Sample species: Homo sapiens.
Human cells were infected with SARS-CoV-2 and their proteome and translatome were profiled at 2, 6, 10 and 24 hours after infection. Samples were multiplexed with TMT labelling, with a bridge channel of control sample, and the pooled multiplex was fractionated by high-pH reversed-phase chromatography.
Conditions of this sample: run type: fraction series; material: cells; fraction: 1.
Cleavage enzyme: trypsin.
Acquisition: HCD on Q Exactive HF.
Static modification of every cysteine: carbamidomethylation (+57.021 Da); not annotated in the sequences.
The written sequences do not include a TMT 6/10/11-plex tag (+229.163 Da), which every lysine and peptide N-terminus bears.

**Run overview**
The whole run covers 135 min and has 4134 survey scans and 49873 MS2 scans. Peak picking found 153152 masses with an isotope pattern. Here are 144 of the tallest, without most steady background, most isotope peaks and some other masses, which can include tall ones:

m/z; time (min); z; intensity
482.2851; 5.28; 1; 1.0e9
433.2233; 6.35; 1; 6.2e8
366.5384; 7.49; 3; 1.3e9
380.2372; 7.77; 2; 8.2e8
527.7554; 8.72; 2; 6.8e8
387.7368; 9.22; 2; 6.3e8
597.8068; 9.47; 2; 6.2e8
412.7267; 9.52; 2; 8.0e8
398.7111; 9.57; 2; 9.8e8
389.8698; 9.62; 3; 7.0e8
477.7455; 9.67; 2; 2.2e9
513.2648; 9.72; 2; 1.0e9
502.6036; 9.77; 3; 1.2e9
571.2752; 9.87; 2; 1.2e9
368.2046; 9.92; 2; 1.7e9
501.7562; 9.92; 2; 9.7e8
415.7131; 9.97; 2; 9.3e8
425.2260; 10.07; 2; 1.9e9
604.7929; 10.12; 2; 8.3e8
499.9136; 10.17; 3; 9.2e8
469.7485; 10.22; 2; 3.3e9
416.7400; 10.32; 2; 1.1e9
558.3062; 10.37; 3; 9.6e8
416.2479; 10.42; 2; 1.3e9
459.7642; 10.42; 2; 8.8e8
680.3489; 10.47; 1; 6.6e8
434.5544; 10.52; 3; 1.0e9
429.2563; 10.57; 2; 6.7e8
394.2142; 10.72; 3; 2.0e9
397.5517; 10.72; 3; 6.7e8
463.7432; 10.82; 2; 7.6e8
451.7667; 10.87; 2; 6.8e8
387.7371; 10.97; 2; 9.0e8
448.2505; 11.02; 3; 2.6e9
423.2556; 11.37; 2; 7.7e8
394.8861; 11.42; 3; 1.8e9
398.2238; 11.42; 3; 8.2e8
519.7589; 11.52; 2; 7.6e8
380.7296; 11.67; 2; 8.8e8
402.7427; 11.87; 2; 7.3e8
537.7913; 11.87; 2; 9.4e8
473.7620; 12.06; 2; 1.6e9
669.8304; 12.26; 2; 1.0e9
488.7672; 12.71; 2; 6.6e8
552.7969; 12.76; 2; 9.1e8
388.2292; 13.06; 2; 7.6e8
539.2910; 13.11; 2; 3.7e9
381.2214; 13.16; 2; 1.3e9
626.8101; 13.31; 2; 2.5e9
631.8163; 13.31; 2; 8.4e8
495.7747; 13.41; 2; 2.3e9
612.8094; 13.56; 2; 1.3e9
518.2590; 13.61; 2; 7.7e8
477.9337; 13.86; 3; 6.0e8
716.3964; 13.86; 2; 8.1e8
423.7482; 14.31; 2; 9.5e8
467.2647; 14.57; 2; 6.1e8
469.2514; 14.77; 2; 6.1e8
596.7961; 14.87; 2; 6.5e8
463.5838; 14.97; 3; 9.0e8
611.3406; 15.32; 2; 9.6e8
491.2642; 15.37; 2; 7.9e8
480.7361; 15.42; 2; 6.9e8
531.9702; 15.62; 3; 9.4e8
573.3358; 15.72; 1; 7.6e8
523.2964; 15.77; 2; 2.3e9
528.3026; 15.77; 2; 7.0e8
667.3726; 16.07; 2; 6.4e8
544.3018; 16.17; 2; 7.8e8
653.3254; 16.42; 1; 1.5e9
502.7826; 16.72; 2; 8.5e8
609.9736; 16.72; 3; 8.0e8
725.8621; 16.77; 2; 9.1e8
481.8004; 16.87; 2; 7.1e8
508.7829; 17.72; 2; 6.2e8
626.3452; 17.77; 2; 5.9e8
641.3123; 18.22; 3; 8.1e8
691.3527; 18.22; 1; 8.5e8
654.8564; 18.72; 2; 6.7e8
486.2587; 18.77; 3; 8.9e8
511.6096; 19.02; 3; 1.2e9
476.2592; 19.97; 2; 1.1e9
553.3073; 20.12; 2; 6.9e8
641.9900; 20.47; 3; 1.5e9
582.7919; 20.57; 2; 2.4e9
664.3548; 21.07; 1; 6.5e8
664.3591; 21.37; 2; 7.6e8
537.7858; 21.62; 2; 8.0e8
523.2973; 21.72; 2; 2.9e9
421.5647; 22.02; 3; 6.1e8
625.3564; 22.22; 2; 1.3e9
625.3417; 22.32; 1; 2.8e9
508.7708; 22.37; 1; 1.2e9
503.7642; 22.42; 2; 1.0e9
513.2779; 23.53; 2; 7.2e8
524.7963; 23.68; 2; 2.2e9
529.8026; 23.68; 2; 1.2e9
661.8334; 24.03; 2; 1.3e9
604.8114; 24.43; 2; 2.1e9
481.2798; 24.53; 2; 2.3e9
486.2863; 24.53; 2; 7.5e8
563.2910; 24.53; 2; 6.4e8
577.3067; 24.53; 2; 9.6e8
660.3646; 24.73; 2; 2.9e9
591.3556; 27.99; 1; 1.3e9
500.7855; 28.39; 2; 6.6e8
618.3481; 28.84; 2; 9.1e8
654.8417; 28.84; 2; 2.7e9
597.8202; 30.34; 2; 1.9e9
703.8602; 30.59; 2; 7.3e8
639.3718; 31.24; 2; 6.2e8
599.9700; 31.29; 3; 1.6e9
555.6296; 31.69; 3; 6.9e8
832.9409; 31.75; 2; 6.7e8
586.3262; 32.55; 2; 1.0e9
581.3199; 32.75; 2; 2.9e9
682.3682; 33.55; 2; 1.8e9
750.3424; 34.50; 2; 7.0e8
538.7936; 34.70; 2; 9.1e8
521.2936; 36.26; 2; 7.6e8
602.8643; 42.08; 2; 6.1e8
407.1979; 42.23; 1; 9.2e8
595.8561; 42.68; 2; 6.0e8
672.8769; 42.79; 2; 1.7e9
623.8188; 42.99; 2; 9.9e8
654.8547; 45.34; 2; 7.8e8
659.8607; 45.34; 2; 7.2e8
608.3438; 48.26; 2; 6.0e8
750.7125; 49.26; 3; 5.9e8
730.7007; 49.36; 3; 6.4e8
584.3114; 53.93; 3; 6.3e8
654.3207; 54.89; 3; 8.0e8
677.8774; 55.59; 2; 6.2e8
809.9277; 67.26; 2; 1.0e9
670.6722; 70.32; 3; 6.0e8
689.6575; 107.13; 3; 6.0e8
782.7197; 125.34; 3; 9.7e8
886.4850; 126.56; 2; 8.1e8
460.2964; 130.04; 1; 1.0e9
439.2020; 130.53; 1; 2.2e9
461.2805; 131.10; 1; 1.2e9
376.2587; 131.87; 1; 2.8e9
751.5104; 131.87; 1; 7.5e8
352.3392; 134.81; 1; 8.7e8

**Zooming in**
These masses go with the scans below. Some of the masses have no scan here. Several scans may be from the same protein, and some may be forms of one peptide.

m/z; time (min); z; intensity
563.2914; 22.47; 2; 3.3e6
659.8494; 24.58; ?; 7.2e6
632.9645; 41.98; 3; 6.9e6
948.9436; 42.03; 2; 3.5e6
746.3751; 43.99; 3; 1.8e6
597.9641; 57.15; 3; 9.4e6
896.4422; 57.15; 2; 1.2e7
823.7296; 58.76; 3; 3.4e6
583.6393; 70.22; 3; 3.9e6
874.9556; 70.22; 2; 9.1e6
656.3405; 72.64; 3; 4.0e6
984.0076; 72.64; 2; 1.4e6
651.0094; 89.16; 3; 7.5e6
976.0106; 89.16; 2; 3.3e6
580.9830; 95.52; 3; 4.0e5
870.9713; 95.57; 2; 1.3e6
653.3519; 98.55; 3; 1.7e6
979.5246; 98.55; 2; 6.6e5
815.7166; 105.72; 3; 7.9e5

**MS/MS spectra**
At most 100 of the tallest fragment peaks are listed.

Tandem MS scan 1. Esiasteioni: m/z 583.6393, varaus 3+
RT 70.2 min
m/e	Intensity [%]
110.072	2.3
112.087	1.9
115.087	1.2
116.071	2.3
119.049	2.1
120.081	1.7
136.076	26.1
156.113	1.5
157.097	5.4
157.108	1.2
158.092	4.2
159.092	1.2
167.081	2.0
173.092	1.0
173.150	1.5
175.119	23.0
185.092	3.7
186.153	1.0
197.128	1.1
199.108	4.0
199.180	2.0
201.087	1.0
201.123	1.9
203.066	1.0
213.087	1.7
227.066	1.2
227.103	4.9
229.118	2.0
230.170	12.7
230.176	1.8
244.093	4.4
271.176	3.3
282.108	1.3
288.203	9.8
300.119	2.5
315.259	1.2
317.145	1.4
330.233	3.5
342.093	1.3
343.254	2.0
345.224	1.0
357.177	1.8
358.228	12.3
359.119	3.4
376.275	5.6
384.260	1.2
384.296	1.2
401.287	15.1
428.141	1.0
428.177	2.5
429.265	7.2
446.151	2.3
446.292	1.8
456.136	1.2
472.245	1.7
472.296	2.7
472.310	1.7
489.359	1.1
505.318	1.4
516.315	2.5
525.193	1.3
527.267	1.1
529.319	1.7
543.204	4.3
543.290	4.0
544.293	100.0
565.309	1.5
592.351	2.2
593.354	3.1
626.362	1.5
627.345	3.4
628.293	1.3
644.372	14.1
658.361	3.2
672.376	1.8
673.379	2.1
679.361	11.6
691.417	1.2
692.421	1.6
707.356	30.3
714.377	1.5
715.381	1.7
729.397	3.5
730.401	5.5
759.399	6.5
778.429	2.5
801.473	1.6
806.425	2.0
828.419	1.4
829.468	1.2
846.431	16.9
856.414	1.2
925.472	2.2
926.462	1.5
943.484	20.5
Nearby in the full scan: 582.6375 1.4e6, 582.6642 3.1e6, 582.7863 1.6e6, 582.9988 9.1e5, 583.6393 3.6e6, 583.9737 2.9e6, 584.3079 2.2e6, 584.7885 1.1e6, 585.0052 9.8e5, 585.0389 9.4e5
First choice: QADYVPSDQDLLR
Estimated probability: 99%
Protein: Guanine nucleotide-binding protein G(s) subunit alpha isoforms short (GNAS, P63092)
Assigned peaks:
mz,ion
112.087,imm R-NH3
136.076,imm Y
157.097,internal PS-CO
157.108,y1-H2O
158.092,y1-NH3
167.081,internal PS-H2O
175.119,y1
185.092,internal PS
197.128,internal VP
201.123,internal DL-CO
203.066,internal SD
229.118,internal DL
230.170,tag ion
244.093,internal DQ
271.176,y2-NH3
282.108,internal PSD-H2O
288.203,y2
300.119,internal PSD
330.233,a1
357.177,internal QDL
358.228,b1
359.119,internal DQD
384.260,y3-NH3
401.287,y3
428.177,internal PSDQ
429.265,b2
446.151,internal SDQD
472.245,y8++
516.315,y4
527.267,b3-NH3
543.204,internal PSDQD
544.293,b3
626.362,y5-H2O
627.345,y5-NH3
644.372,y5
679.361,a4
707.356,b4
759.399,y6
778.429,a5
806.425,b5
828.419,y7-H2O
846.431,y7
925.472,y8-H2O
926.462,y8-NH3
943.484,y8
Likely interfering peptide: LEAEGVPEVSEK, 3+, precursor 582.33. Ions: y1 376.275, b2 472.296, y2 505.318, y3 592.351, b4 672.376, y4 691.417, b5 729.397

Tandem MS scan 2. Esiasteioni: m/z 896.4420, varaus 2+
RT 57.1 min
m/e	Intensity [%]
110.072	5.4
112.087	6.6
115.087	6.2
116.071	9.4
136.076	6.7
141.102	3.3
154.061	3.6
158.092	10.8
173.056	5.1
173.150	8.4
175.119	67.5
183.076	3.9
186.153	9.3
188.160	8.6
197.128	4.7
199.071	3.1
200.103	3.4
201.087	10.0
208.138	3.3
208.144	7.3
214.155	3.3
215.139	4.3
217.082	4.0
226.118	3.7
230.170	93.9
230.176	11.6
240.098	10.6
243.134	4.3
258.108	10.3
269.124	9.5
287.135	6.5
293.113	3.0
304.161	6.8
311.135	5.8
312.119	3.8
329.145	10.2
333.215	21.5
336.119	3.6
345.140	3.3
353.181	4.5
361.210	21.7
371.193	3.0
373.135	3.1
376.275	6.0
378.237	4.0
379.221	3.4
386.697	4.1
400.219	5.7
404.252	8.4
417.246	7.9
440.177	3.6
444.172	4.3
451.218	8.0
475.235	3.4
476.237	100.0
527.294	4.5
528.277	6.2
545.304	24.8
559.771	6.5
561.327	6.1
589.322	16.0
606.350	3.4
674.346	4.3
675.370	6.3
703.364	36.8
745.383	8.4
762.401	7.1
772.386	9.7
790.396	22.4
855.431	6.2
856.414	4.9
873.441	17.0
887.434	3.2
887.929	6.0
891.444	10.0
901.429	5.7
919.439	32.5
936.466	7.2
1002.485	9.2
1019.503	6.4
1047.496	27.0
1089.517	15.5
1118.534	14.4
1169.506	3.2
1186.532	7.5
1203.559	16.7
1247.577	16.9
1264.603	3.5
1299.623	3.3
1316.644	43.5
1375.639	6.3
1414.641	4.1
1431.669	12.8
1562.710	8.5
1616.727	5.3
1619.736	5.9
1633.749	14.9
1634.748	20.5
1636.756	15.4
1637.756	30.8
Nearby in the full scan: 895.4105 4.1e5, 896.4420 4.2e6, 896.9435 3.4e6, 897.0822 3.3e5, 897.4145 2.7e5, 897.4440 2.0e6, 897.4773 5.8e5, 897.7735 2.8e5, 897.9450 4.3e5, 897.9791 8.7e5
First choice: MDLNSEQAEQLER
Estimated probability: 99%
Protein: Protein FAM98B (FAM98B, Q52LJ0)
Assigned peaks:
mz,ion
112.087,imm R-NH3
158.092,y1-NH3
175.119,y1
183.076,internal AE-H2O
199.071,internal SE-H2O
200.103,internal QA
201.087,internal AE
215.139,internal LE-CO
217.082,internal SE
230.170,tag ion
240.098,internal EQ-H2O
243.134,internal LE
258.108,internal EQ
287.135,y2-NH3
304.161,y2
311.135,internal EQA-H2O
329.145,internal EQA
333.215,a1
345.140,internal SEQ
353.181,internal EQL-H2O
361.210,b1
371.193,internal EQL
400.219,y3-NH3
417.246,y3
476.237,b2
527.294,y4-H2O
528.277,y4-NH3
545.304,y4
561.327,a3
589.322,b3
674.346,y5
675.370,a4
703.364,b4
745.383,y6
762.401,a5
772.386,b5-H2O
790.396,b5
855.431,y7-H2O
856.414,y7-NH3
873.441,y7
887.434,p-H2O++
887.929,p-NH3++
891.444,a6
901.429,b6-H2O
919.439,b6
1002.485,y8
1019.503,a7
1047.496,b7
1089.517,y9
1118.534,b8
1186.532,y10-NH3
1203.559,y10
1247.577,b9
1299.623,y11-NH3
1316.644,y11
1375.639,b10
1414.641,y12-NH3
1431.669,y12

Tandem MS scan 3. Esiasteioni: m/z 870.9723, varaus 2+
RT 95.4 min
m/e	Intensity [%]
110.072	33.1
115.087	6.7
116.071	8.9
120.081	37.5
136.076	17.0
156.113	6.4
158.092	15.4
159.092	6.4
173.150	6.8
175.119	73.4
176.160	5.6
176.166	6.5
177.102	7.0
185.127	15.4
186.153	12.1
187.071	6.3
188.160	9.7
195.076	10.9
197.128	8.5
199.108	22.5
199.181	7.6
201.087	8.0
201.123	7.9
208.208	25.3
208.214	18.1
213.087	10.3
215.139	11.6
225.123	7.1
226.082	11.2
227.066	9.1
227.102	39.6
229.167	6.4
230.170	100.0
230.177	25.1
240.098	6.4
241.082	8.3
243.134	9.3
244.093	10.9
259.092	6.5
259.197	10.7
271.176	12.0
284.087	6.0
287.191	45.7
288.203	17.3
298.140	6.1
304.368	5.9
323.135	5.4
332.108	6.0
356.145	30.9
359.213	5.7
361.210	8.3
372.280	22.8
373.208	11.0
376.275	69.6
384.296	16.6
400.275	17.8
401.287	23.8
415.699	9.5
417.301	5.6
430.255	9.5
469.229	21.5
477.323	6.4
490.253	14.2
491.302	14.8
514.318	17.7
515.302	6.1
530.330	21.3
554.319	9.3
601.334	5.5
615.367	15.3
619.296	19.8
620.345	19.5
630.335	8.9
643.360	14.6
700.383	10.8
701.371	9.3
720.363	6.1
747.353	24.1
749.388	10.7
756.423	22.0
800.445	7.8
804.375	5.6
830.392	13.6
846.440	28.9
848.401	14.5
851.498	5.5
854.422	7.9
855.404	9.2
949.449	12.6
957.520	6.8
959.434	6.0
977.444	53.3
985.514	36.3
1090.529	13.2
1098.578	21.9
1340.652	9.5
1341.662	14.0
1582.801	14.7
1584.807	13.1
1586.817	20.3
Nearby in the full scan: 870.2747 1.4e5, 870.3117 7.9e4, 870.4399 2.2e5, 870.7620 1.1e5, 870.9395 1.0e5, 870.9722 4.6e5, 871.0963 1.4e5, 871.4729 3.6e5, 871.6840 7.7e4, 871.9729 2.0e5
First choice: GINEGGDLPEELLR
Estimated probability: 99%
Protein: Cytohesin-3 (CYTH3, O43739) (or a close relative)
Assigned peaks:
mz,ion
158.092,y1-NH3
175.119,y1
226.082,internal EGG-H2O
230.170,tag ion
244.093,internal EGG
259.197,a1
271.176,y2-NH3
287.191,b1
288.203,y2
356.145,internal PEE
372.280,a2
400.275,b2
401.287,y3
469.229,internal LPEE
514.318,b3
530.330,y4
615.367,a4
643.360,b4
700.383,b5
756.423,y6
851.498,y7-H2O
854.422,b7-H2O
855.404,b7-NH3
957.520,a8
985.514,b8
1098.578,y10
1340.652,b11
1341.662,y12

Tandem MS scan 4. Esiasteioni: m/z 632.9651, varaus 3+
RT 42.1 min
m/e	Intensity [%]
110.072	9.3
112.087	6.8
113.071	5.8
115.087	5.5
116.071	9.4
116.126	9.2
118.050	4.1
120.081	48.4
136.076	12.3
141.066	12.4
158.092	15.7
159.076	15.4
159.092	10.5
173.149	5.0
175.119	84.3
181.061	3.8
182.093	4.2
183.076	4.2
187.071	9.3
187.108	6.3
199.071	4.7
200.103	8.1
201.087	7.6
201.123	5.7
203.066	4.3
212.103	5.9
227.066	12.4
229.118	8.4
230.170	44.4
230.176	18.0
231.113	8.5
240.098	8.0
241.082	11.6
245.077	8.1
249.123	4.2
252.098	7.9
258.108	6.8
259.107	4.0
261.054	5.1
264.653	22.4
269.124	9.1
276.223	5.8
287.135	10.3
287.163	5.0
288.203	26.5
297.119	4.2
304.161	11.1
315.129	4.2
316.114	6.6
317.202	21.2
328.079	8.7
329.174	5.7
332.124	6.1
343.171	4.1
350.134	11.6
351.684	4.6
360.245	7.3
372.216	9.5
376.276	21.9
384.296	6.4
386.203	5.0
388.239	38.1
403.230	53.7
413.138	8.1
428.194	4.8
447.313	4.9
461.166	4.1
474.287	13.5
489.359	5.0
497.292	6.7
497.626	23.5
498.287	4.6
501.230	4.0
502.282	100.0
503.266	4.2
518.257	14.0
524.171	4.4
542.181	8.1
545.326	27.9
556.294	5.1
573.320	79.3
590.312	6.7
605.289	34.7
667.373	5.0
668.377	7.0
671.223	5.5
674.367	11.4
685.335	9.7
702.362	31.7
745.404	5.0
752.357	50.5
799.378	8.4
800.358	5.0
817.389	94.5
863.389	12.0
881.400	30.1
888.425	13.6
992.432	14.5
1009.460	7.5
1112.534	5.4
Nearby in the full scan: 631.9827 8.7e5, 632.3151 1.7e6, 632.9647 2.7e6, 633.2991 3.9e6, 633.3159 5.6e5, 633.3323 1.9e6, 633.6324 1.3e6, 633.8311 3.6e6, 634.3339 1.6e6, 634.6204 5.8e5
First choice: SANAEDAQEFSDVER
Estimated probability: 99%
Protein: Protein S100-A14 (S100A14, Q9HCY8)
Assigned peaks:
mz,ion
112.087,imm R-NH3
120.081,imm F
158.092,y1-NH3
159.076,internal DA-CO
175.119,y1
183.076,internal AE-H2O
187.071,internal DA
200.103,internal AQ
201.087,internal AE
201.123,internal VE-CO
203.066,internal SD
227.066,internal ED-H2O
229.118,internal VE
230.170,tag ion
240.098,internal QE-H2O
245.077,internal ED
258.108,internal QE
287.135,y2-NH3
297.119,internal NAE-H2O
304.161,y2
315.129,internal NAE
316.114,internal AED
317.202,b1
332.124,internal FSD-H2O
350.134,internal FSD
360.245,a2
386.203,y3-NH3
388.239,b2
403.230,y3
474.287,a3
501.230,y4-NH3
502.282,b3
518.257,y4
545.326,a4
556.294,b4-NH3
573.320,b4
605.289,y5
674.367,a5
685.335,b5-NH3
702.362,b5
752.357,y6
799.378,b6-H2O
800.358,b6-NH3
817.389,b6
863.389,y7-H2O
881.400,y7
888.425,b7
992.432,y8-NH3
1009.460,y8

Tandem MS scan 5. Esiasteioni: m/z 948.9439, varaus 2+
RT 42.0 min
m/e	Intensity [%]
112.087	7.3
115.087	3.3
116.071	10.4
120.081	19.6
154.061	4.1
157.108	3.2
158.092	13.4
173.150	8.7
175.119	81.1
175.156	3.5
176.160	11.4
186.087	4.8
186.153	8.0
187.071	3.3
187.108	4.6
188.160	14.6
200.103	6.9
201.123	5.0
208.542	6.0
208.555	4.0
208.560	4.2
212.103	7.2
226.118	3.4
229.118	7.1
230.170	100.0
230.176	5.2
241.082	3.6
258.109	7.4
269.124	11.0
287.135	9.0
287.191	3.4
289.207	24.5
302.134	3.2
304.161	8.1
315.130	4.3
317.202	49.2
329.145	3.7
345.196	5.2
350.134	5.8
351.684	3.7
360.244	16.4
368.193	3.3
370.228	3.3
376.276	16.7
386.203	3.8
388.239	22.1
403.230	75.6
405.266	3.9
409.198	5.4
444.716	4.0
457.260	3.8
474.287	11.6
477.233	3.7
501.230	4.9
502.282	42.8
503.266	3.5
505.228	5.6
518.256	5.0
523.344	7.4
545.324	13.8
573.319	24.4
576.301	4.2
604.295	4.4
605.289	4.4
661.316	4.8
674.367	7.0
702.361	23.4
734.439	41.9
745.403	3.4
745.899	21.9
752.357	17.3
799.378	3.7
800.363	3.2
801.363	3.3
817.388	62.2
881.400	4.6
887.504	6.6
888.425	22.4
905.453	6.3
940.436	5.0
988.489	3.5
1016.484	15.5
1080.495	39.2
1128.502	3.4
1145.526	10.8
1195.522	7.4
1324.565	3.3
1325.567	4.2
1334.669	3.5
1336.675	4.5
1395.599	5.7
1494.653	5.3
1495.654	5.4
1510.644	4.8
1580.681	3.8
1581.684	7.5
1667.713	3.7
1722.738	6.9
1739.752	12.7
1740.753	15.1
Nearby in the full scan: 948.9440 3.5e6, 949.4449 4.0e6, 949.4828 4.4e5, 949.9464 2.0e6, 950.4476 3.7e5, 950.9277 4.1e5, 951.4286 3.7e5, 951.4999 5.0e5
Same neutral mass as scan 4, at another charge and at about the same time. The peaks in common include scan 4's b7, y1, y2, y3, y4, y5, y6 and y7.
First choice: SANAEDAQEFSDVER
Estimated probability: 99%
Protein: Protein S100-A14 (S100A14, Q9HCY8)
Assigned peaks:
mz,ion
112.087,imm R-NH3
120.081,imm F
157.108,y1-H2O
158.092,y1-NH3
175.119,y1
186.087,internal AN
187.071,internal DA
200.103,internal AQ
201.123,internal VE-CO
229.118,internal VE
230.170,tag ion
258.109,internal QE
287.135,y2-NH3
289.207,a1
302.134,internal SDV
304.161,y2
315.130,internal NAE
317.202,b1
329.145,internal AQE
350.134,internal FSD
360.244,a2
370.228,b2-H2O
386.203,y3-NH3
388.239,b2
403.230,y3
474.287,a3
501.230,y4-NH3
502.282,b3
505.228,y8++
518.256,y4
545.324,a4
573.319,b4
605.289,y5
674.367,a5
702.361,b5
752.357,y6
799.378,b6-H2O
800.363,b6-NH3
801.363,b6-NH3 isotope
817.388,b6
881.400,y7
888.425,b7
940.436,p-NH3++
988.489,a8
1016.484,b8
1080.495,y9
1128.502,b9-NH3
1145.526,b9
1195.522,y10
1324.565,y11
1325.567,y11 isotope
1395.599,y12
1494.653,b12
1495.654,b12 isotope
1580.681,y14

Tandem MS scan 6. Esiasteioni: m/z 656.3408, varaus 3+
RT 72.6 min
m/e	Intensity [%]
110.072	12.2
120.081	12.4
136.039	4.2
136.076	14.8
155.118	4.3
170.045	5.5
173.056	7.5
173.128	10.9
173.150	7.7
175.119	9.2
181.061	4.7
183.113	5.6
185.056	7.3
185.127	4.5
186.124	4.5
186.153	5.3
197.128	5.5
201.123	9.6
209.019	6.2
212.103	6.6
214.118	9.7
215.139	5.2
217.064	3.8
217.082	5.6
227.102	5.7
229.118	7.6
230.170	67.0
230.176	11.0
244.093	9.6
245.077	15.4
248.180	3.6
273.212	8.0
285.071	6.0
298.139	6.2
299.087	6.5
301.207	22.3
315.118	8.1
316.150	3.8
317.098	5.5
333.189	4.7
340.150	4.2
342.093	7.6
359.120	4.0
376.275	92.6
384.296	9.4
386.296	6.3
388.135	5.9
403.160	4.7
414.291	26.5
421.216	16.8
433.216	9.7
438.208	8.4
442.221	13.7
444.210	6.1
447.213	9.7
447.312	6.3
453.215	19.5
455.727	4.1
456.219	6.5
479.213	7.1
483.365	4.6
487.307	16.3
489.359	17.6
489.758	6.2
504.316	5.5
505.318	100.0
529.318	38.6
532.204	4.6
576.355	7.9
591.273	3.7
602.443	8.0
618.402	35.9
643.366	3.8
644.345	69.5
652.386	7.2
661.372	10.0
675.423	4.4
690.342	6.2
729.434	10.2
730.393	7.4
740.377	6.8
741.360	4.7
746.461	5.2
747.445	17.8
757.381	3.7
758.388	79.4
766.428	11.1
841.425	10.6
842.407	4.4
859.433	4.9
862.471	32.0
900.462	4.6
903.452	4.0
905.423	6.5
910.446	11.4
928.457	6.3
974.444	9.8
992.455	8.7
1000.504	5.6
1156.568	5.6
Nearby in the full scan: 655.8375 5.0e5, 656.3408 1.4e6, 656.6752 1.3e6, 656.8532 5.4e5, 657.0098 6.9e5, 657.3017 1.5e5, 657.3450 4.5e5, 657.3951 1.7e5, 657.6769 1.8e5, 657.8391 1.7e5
First choice: AIDDNM[Oxidation]SLDEIEK
Estimated probability: 99%
Protein: Carbamoyl-phosphate synthase [ammonia], mitochondrial (CPS1, P31327)
Assigned peaks:
mz,ion
173.128,internal SL-CO
183.113,internal SL-H2O
201.123,internal SL
217.082,internal DE-CO
229.118,internal ID
230.170,tag ion
245.077,internal DE
273.212,a1
298.139,internal SLD-H2O
301.207,b1
316.150,internal SLD
376.275,y1
386.296,a2
414.291,b2
487.307,y2-H2O
505.318,y2
529.318,b3
618.402,y3
644.345,b4
729.434,y4-H2O
730.393,a5
740.377,b5-H2O
741.360,b5-NH3
747.445,y4
758.388,b5
841.425,b6-CH4SO
862.471,y5
905.423,b6
928.457,b7-CH4SO
974.444,b7-H2O
992.455,b7
1156.568,b9-CH4SO

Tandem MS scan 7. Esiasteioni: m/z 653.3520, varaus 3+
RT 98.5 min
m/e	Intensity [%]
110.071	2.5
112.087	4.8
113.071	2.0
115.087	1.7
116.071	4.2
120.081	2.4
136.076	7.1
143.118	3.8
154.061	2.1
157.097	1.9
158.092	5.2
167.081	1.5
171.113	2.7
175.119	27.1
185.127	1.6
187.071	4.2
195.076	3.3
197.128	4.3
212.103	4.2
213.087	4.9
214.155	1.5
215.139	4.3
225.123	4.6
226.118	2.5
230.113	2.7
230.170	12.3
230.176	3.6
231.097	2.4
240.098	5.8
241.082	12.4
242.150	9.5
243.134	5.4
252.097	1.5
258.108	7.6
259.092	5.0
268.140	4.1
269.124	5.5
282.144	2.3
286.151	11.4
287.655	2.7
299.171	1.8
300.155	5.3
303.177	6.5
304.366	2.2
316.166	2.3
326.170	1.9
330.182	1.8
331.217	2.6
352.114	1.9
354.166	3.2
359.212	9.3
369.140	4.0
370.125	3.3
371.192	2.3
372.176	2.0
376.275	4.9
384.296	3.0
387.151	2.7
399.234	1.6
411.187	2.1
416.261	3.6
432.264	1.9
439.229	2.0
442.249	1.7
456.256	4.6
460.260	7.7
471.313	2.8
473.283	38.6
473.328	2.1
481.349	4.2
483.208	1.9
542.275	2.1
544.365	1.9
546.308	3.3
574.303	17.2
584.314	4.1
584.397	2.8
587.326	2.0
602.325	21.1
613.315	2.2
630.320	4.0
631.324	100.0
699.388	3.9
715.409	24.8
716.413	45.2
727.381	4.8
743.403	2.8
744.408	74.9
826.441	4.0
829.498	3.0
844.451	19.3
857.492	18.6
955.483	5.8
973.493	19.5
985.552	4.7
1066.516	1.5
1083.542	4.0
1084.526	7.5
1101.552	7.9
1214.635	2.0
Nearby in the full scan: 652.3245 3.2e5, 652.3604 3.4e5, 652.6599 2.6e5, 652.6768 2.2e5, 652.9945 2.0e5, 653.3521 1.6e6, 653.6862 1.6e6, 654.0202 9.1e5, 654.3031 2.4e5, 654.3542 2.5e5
First choice: ETNGLLQEELEGLQR
Estimated probability: 99%
Protein: Mitotic spindle assembly checkpoint protein MAD1 (MAD1L1, Q9Y6D9)
Assigned peaks:
mz,ion
112.087,imm R-NH3
143.118,internal GL-CO
158.092,y1-NH3
171.113,internal GL
175.119,y1
187.071,internal EG
214.155,internal LQ-CO
215.139,internal EL-CO
225.123,internal EL-H2O
230.113,internal QE-CO
230.170,tag ion
231.097,internal EE-CO
240.098,internal QE-H2O
241.082,internal EE-H2O
242.150,internal LQ
243.134,internal EL
258.108,internal QE
259.092,internal EE
282.144,internal LEG-H2O
286.151,y2-NH3
299.171,internal GLQ
300.155,internal LEG
303.177,y2
331.217,a1
354.166,internal EEL-H2O
359.212,b1
369.140,internal QEE-H2O
371.192,internal LQE
372.176,internal EEL
387.151,internal QEE
399.234,y3-NH3
416.261,y3
432.264,a2
442.249,b2-H2O
456.256,y4-NH3
460.260,b2
473.283,y4
542.275,y9-H2O++
546.308,a3
574.303,b3
584.314,y5-H2O
602.325,y5
613.315,b4-H2O
631.324,b4
715.409,y6
716.413,a5
727.381,b5-NH3
744.408,b5
826.441,y7-H2O
829.498,a6
844.451,y7
857.492,b6
955.483,y8-H2O
973.493,y8
985.552,b7
1083.542,y9-H2O
1084.526,y9-NH3
1101.552,y9
1214.635,y10

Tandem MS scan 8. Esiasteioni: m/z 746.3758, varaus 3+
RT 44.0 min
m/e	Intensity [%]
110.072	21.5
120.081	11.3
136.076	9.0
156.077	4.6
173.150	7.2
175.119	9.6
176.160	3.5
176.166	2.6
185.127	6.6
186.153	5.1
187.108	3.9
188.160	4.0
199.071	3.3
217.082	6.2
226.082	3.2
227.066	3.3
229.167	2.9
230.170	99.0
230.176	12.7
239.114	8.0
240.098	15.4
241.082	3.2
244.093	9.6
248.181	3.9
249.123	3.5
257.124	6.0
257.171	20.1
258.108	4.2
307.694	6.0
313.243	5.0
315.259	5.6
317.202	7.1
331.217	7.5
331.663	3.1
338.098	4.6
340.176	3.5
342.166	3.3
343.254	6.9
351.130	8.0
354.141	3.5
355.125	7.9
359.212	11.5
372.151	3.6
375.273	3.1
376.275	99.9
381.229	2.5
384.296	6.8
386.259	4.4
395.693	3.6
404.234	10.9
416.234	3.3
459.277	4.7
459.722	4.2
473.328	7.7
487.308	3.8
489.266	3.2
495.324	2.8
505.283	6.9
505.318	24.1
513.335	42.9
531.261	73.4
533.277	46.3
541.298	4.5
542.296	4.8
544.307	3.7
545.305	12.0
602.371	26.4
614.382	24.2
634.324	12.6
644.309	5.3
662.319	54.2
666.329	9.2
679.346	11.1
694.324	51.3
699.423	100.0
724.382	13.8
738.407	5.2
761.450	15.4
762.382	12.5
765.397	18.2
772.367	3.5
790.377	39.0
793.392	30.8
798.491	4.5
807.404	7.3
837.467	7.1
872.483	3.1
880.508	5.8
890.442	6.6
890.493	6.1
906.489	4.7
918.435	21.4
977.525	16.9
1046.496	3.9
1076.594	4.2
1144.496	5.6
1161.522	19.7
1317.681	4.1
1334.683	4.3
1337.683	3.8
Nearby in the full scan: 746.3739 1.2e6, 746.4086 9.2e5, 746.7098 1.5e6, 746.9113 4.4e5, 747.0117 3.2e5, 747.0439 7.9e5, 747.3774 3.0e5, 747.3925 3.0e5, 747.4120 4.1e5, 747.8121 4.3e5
First choice: SSEEQQQDVSEFTHK
Estimated probability: 99%
Protein: Ubiquitin carboxyl-terminal hydrolase 28 (USP28, Q96RU2)
Assigned peaks:
mz,ion
110.072,imm H
120.081,imm F
230.170,tag ion
257.171,y2++
307.694,y3++
317.202,b1
372.151,internal QQD
376.275,y1
381.229,y4++
404.234,b2
489.266,y6++
495.324,y2-H2O
505.283,a3
513.335,y2
533.277,b3
614.382,y3
634.324,a4
644.309,b4-H2O
662.319,b4
761.450,y4
762.382,a5
772.367,b5-H2O
790.377,b5
872.483,y5-H2O
890.493,y5
918.435,b6
977.525,y6
1046.496,b7
1076.594,y7
1144.496,b8-NH3
1161.522,b8
Likely interfering peptide: EGDYVPPEK, 2+, precursor 746.41. Ions: b2 416.234, y2 505.318, b3 531.261, y3 602.371, b4 694.324, y4 699.423, b5 793.392, y5 798.491, b6 890.442

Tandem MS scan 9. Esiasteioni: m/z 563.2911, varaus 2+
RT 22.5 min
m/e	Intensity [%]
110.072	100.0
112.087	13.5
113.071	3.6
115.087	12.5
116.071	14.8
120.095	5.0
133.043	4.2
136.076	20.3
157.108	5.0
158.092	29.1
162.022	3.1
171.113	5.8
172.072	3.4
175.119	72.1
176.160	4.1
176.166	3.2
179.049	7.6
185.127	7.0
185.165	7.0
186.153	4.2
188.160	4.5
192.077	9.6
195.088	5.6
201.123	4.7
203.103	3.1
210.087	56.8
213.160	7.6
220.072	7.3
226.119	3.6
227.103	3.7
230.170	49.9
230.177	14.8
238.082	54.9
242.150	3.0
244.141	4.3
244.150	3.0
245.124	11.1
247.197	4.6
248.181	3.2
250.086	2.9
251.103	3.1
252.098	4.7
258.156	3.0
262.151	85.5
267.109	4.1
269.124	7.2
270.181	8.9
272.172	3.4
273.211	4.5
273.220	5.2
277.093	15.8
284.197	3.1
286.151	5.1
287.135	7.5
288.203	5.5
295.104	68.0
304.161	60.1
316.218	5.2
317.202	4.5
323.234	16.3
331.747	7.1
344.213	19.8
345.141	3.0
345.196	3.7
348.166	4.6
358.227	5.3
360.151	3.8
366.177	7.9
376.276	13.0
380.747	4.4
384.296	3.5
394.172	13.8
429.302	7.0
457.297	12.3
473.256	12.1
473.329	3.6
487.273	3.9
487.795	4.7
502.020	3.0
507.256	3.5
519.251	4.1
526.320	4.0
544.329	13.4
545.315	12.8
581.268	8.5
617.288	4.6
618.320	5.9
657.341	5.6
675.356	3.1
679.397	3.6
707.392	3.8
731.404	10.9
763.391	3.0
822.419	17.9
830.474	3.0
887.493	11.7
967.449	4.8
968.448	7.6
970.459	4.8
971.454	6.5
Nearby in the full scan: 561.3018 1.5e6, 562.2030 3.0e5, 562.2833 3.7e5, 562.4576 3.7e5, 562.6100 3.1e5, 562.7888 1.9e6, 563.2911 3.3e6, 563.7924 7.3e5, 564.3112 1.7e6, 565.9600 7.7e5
First choice: NLSYDER
Estimated probability: 98%
Protein: Ubiquitin carboxyl-terminal hydrolase 28 (USP28, Q96RU2)
Assigned peaks:
mz,ion
112.087,imm R-NH3
136.076,imm Y
157.108,y1-H2O
158.092,y1-NH3
175.119,y1
230.170,tag ion
286.151,y2-H2O
287.135,y2-NH3
304.161,y2
316.218,a1
344.213,b1
429.302,a2
457.297,b2
526.320,b3-H2O
544.329,b3
679.397,a4
707.392,b4
822.419,b5

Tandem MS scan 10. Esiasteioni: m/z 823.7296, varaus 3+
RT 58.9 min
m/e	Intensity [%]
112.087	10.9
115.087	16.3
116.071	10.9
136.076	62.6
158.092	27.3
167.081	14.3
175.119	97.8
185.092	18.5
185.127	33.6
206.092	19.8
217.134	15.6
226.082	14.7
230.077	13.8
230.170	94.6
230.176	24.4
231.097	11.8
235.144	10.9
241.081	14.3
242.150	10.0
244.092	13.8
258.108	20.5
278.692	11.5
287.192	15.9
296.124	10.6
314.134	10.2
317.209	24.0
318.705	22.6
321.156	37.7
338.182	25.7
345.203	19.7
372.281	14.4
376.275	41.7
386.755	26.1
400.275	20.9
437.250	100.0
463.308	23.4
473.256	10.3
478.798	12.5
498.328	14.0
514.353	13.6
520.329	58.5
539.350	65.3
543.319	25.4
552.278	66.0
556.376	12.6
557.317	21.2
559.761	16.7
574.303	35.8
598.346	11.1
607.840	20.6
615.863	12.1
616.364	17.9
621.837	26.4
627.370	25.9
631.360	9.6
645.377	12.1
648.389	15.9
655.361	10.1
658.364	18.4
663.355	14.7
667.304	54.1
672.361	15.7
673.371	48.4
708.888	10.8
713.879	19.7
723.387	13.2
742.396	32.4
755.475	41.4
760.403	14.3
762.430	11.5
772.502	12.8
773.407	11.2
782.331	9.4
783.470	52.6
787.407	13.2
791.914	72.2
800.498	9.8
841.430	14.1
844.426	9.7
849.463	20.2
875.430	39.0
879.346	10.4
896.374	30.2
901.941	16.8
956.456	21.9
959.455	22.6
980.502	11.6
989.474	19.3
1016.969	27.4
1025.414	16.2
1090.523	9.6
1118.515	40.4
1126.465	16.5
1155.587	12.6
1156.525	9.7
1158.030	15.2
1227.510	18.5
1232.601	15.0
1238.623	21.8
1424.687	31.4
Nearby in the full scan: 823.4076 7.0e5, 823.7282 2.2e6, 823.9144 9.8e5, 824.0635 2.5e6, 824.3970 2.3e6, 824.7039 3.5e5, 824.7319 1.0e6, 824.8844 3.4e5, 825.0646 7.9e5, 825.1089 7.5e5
First choice: GIRPFPSEETTENDDDVYR
Estimated probability: 99%
Protein: Guanine nucleotide exchange factor VAV2 (VAV2, P52735)
Assigned peaks:
mz,ion
112.087,imm R-NH3
136.076,imm Y
158.092,y1-NH3
167.081,internal PS-H2O
175.119,y1
185.092,internal PS
226.082,internal EN-H2O
230.077,internal ND
230.170,tag ion
231.097,internal ET
244.092,internal EN
278.692,b3++
287.192,b1
296.124,internal PSE-H2O
314.134,internal PSE
318.705,b4-NH3++
321.156,y2-NH3
338.182,y2
372.281,a2
400.275,b2
437.250,y3
539.350,b3-NH3
552.278,y4
556.376,b3
557.317,b8++
621.837,b9++
663.355,b10-H2O++
667.304,y5
672.361,b10++
713.879,b11-H2O++
772.502,a5
782.331,y6
783.470,b5-NH3
787.407,b12++
800.498,b5
844.426,b13++
879.346,y7-NH3
896.374,y7
901.941,b14++
959.455,b15++
1016.969,b16++
1025.414,y8
1126.465,y9
1227.510,y10

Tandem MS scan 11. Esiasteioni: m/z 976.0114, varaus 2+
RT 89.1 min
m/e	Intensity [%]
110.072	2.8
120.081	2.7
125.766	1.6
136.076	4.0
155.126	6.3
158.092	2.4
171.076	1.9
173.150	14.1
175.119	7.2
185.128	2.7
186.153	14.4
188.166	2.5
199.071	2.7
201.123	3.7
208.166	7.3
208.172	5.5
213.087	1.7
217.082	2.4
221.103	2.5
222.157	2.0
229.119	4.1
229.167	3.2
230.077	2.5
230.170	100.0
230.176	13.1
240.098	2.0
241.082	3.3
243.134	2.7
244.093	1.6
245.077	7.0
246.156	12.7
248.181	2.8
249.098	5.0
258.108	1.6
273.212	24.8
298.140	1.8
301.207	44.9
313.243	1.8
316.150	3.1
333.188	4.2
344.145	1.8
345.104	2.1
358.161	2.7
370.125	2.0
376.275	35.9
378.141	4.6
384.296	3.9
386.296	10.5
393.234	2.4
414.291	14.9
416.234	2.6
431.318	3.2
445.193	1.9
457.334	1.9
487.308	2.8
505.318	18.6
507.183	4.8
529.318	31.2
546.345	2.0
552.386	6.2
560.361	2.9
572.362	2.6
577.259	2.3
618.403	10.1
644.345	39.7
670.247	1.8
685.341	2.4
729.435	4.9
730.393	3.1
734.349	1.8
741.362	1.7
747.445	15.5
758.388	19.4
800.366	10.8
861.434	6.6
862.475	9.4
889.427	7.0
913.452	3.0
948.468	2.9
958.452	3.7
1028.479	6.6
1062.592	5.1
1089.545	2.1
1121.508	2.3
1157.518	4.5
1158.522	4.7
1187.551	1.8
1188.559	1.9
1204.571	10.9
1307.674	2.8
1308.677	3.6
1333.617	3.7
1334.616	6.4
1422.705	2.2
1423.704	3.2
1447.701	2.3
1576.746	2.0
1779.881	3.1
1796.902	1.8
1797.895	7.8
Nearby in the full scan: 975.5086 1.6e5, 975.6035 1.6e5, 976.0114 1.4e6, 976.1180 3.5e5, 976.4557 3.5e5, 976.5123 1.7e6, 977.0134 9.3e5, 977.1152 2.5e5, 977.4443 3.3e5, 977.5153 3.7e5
Relative to scan 6, the neutral mass is about 15.99 Da lighter. Shared peaks include scan 6's b3, b4, b5, y1, y2, y3, y4 and y5. Moved by the same mass: scan 6's b6 to 889.427.
First choice: AIDDNMSLDEIEK
Estimated probability: 99%
Protein: Carbamoyl-phosphate synthase [ammonia], mitochondrial (CPS1, P31327)
Assigned peaks:
mz,ion
201.123,internal SL
217.082,internal DE-CO
229.119,internal ID
230.077,internal DN
230.170,tag ion
243.134,internal EI
245.077,internal DE
273.212,a1
298.140,internal SLD-H2O
301.207,b1
316.150,internal SLD
344.145,internal IDD
345.104,internal DDN
358.161,internal LDE
376.275,y1
386.296,a2
414.291,b2
445.193,internal SLDE
487.308,y2-H2O
505.318,y2
529.318,b3
618.403,y3
644.345,b4
729.435,y4-H2O
730.393,a5
741.362,b5-NH3
747.445,y4
758.388,b5
861.434,a6
862.475,y5
889.427,b6
958.452,b7-H2O
1062.592,y7
1089.545,b8
1187.551,b9-NH3
1188.559,b9-NH3 isotope
1204.571,b9
1307.674,y9
1308.677,y9 isotope
1333.617,b10
1422.705,y10
1423.704,y10 isotope

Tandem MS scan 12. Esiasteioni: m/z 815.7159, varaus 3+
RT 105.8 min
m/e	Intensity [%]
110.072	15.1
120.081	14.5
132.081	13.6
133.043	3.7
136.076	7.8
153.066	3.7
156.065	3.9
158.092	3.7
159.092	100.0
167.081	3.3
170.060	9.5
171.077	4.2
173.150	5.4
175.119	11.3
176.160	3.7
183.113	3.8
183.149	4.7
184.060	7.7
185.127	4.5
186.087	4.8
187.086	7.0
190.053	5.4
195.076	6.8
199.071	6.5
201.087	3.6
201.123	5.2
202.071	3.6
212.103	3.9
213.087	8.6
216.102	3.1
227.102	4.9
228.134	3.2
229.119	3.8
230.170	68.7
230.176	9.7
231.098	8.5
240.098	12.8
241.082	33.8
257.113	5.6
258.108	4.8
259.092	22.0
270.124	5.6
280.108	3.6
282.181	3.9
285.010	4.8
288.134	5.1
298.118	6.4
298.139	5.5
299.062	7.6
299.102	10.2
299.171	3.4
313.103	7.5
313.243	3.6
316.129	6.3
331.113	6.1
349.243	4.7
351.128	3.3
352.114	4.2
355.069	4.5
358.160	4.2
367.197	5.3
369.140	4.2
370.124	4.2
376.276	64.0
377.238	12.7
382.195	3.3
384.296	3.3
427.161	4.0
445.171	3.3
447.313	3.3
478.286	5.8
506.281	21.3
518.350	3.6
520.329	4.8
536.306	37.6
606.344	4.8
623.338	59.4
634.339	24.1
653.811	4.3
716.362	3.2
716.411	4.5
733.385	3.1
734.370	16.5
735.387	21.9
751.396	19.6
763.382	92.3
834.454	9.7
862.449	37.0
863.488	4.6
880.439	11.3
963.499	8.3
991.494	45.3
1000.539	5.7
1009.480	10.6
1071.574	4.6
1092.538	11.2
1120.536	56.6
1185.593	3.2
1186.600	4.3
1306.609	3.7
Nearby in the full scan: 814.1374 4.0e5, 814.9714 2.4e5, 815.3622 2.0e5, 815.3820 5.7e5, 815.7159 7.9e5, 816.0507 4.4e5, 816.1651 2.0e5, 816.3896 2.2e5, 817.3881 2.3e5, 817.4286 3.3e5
First choice: FEQEVEEWEEEQSCK as its M+1 isotope
Estimated probability: 99%
Protein: Ubiquitin carboxyl-terminal hydrolase 28 (USP28, Q96RU2)
Assigned peaks:
mz,ion
120.081,imm F
133.043,imm C(cam)
159.092,imm W
201.123,internal EV-CO
229.119,internal EV
230.170,tag ion
231.098,internal EE-CO
240.098,internal EQ-H2O
241.082,internal EE-H2O
258.108,internal EQ
259.092,internal EE
288.134,internal EW-CO
298.118,internal EW-H2O
316.129,internal EW
349.243,a1
358.160,internal EVE
367.197,y4-H2O++
376.276,y1
377.238,b1
427.161,internal EEW-H2O
445.171,internal EEW
478.286,a2
506.281,b2
536.306,y2
606.344,a3
623.338,y3
634.339,b3
733.385,y4-H2O
734.370,y4-NH3
735.387,a4
751.396,y4
763.382,b4
834.454,a5
862.449,b5
880.439,y5
963.499,a6
991.494,b6
1009.480,y6
1092.538,a7
1120.536,b7
1306.609,b8

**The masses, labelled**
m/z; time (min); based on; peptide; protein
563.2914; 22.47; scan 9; NLSYDER; USP28
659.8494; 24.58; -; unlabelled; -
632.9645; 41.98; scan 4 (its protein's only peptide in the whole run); SANAEDAQEFSDVER; S100A14 (rests on one peptide)
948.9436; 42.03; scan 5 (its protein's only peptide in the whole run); SANAEDAQEFSDVER; S100A14 (rests on one peptide)
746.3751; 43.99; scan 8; SSEEQQQDVSEFTHK; USP28
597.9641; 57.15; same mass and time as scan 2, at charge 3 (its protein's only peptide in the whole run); MDLNSEQAEQLER; FAM98B (rests on one peptide)
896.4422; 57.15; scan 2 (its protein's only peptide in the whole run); MDLNSEQAEQLER; FAM98B (rests on one peptide)
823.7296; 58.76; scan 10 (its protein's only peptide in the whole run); GIRPFPSEETTENDDDVYR; VAV2 (rests on one peptide)
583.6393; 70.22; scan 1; QADYVPSDQDLLR; GNAS
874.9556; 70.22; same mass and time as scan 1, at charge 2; QADYVPSDQDLLR; GNAS
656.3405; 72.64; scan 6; AIDDNM[Oxidation]SLDEIEK; CPS1
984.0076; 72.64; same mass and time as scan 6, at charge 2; AIDDNM[Oxidation]SLDEIEK; CPS1
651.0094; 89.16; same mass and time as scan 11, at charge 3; AIDDNMSLDEIEK; CPS1
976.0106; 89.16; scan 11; AIDDNMSLDEIEK; CPS1
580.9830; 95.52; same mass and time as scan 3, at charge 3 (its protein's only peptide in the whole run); GINEGGDLPEELLR; CYTH3 (or a close relative) (rests on one peptide)
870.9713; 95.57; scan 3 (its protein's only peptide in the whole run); GINEGGDLPEELLR; CYTH3 (or a close relative) (rests on one peptide)
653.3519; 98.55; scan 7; ETNGLLQEELEGLQR; MAD1L1
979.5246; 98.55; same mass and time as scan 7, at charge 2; ETNGLLQEELEGLQR; MAD1L1
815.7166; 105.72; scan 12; FEQEVEEWEEEQSCK as its M+1 isotope; USP28

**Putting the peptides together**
- Scans 8, 9 and 12: 3 peptides of Ubiquitin carboxyl-terminal hydrolase 28 (USP28, Q96RU2). These scans cover residues 248-262, 688-702 and 854-860 of its 1077 residues.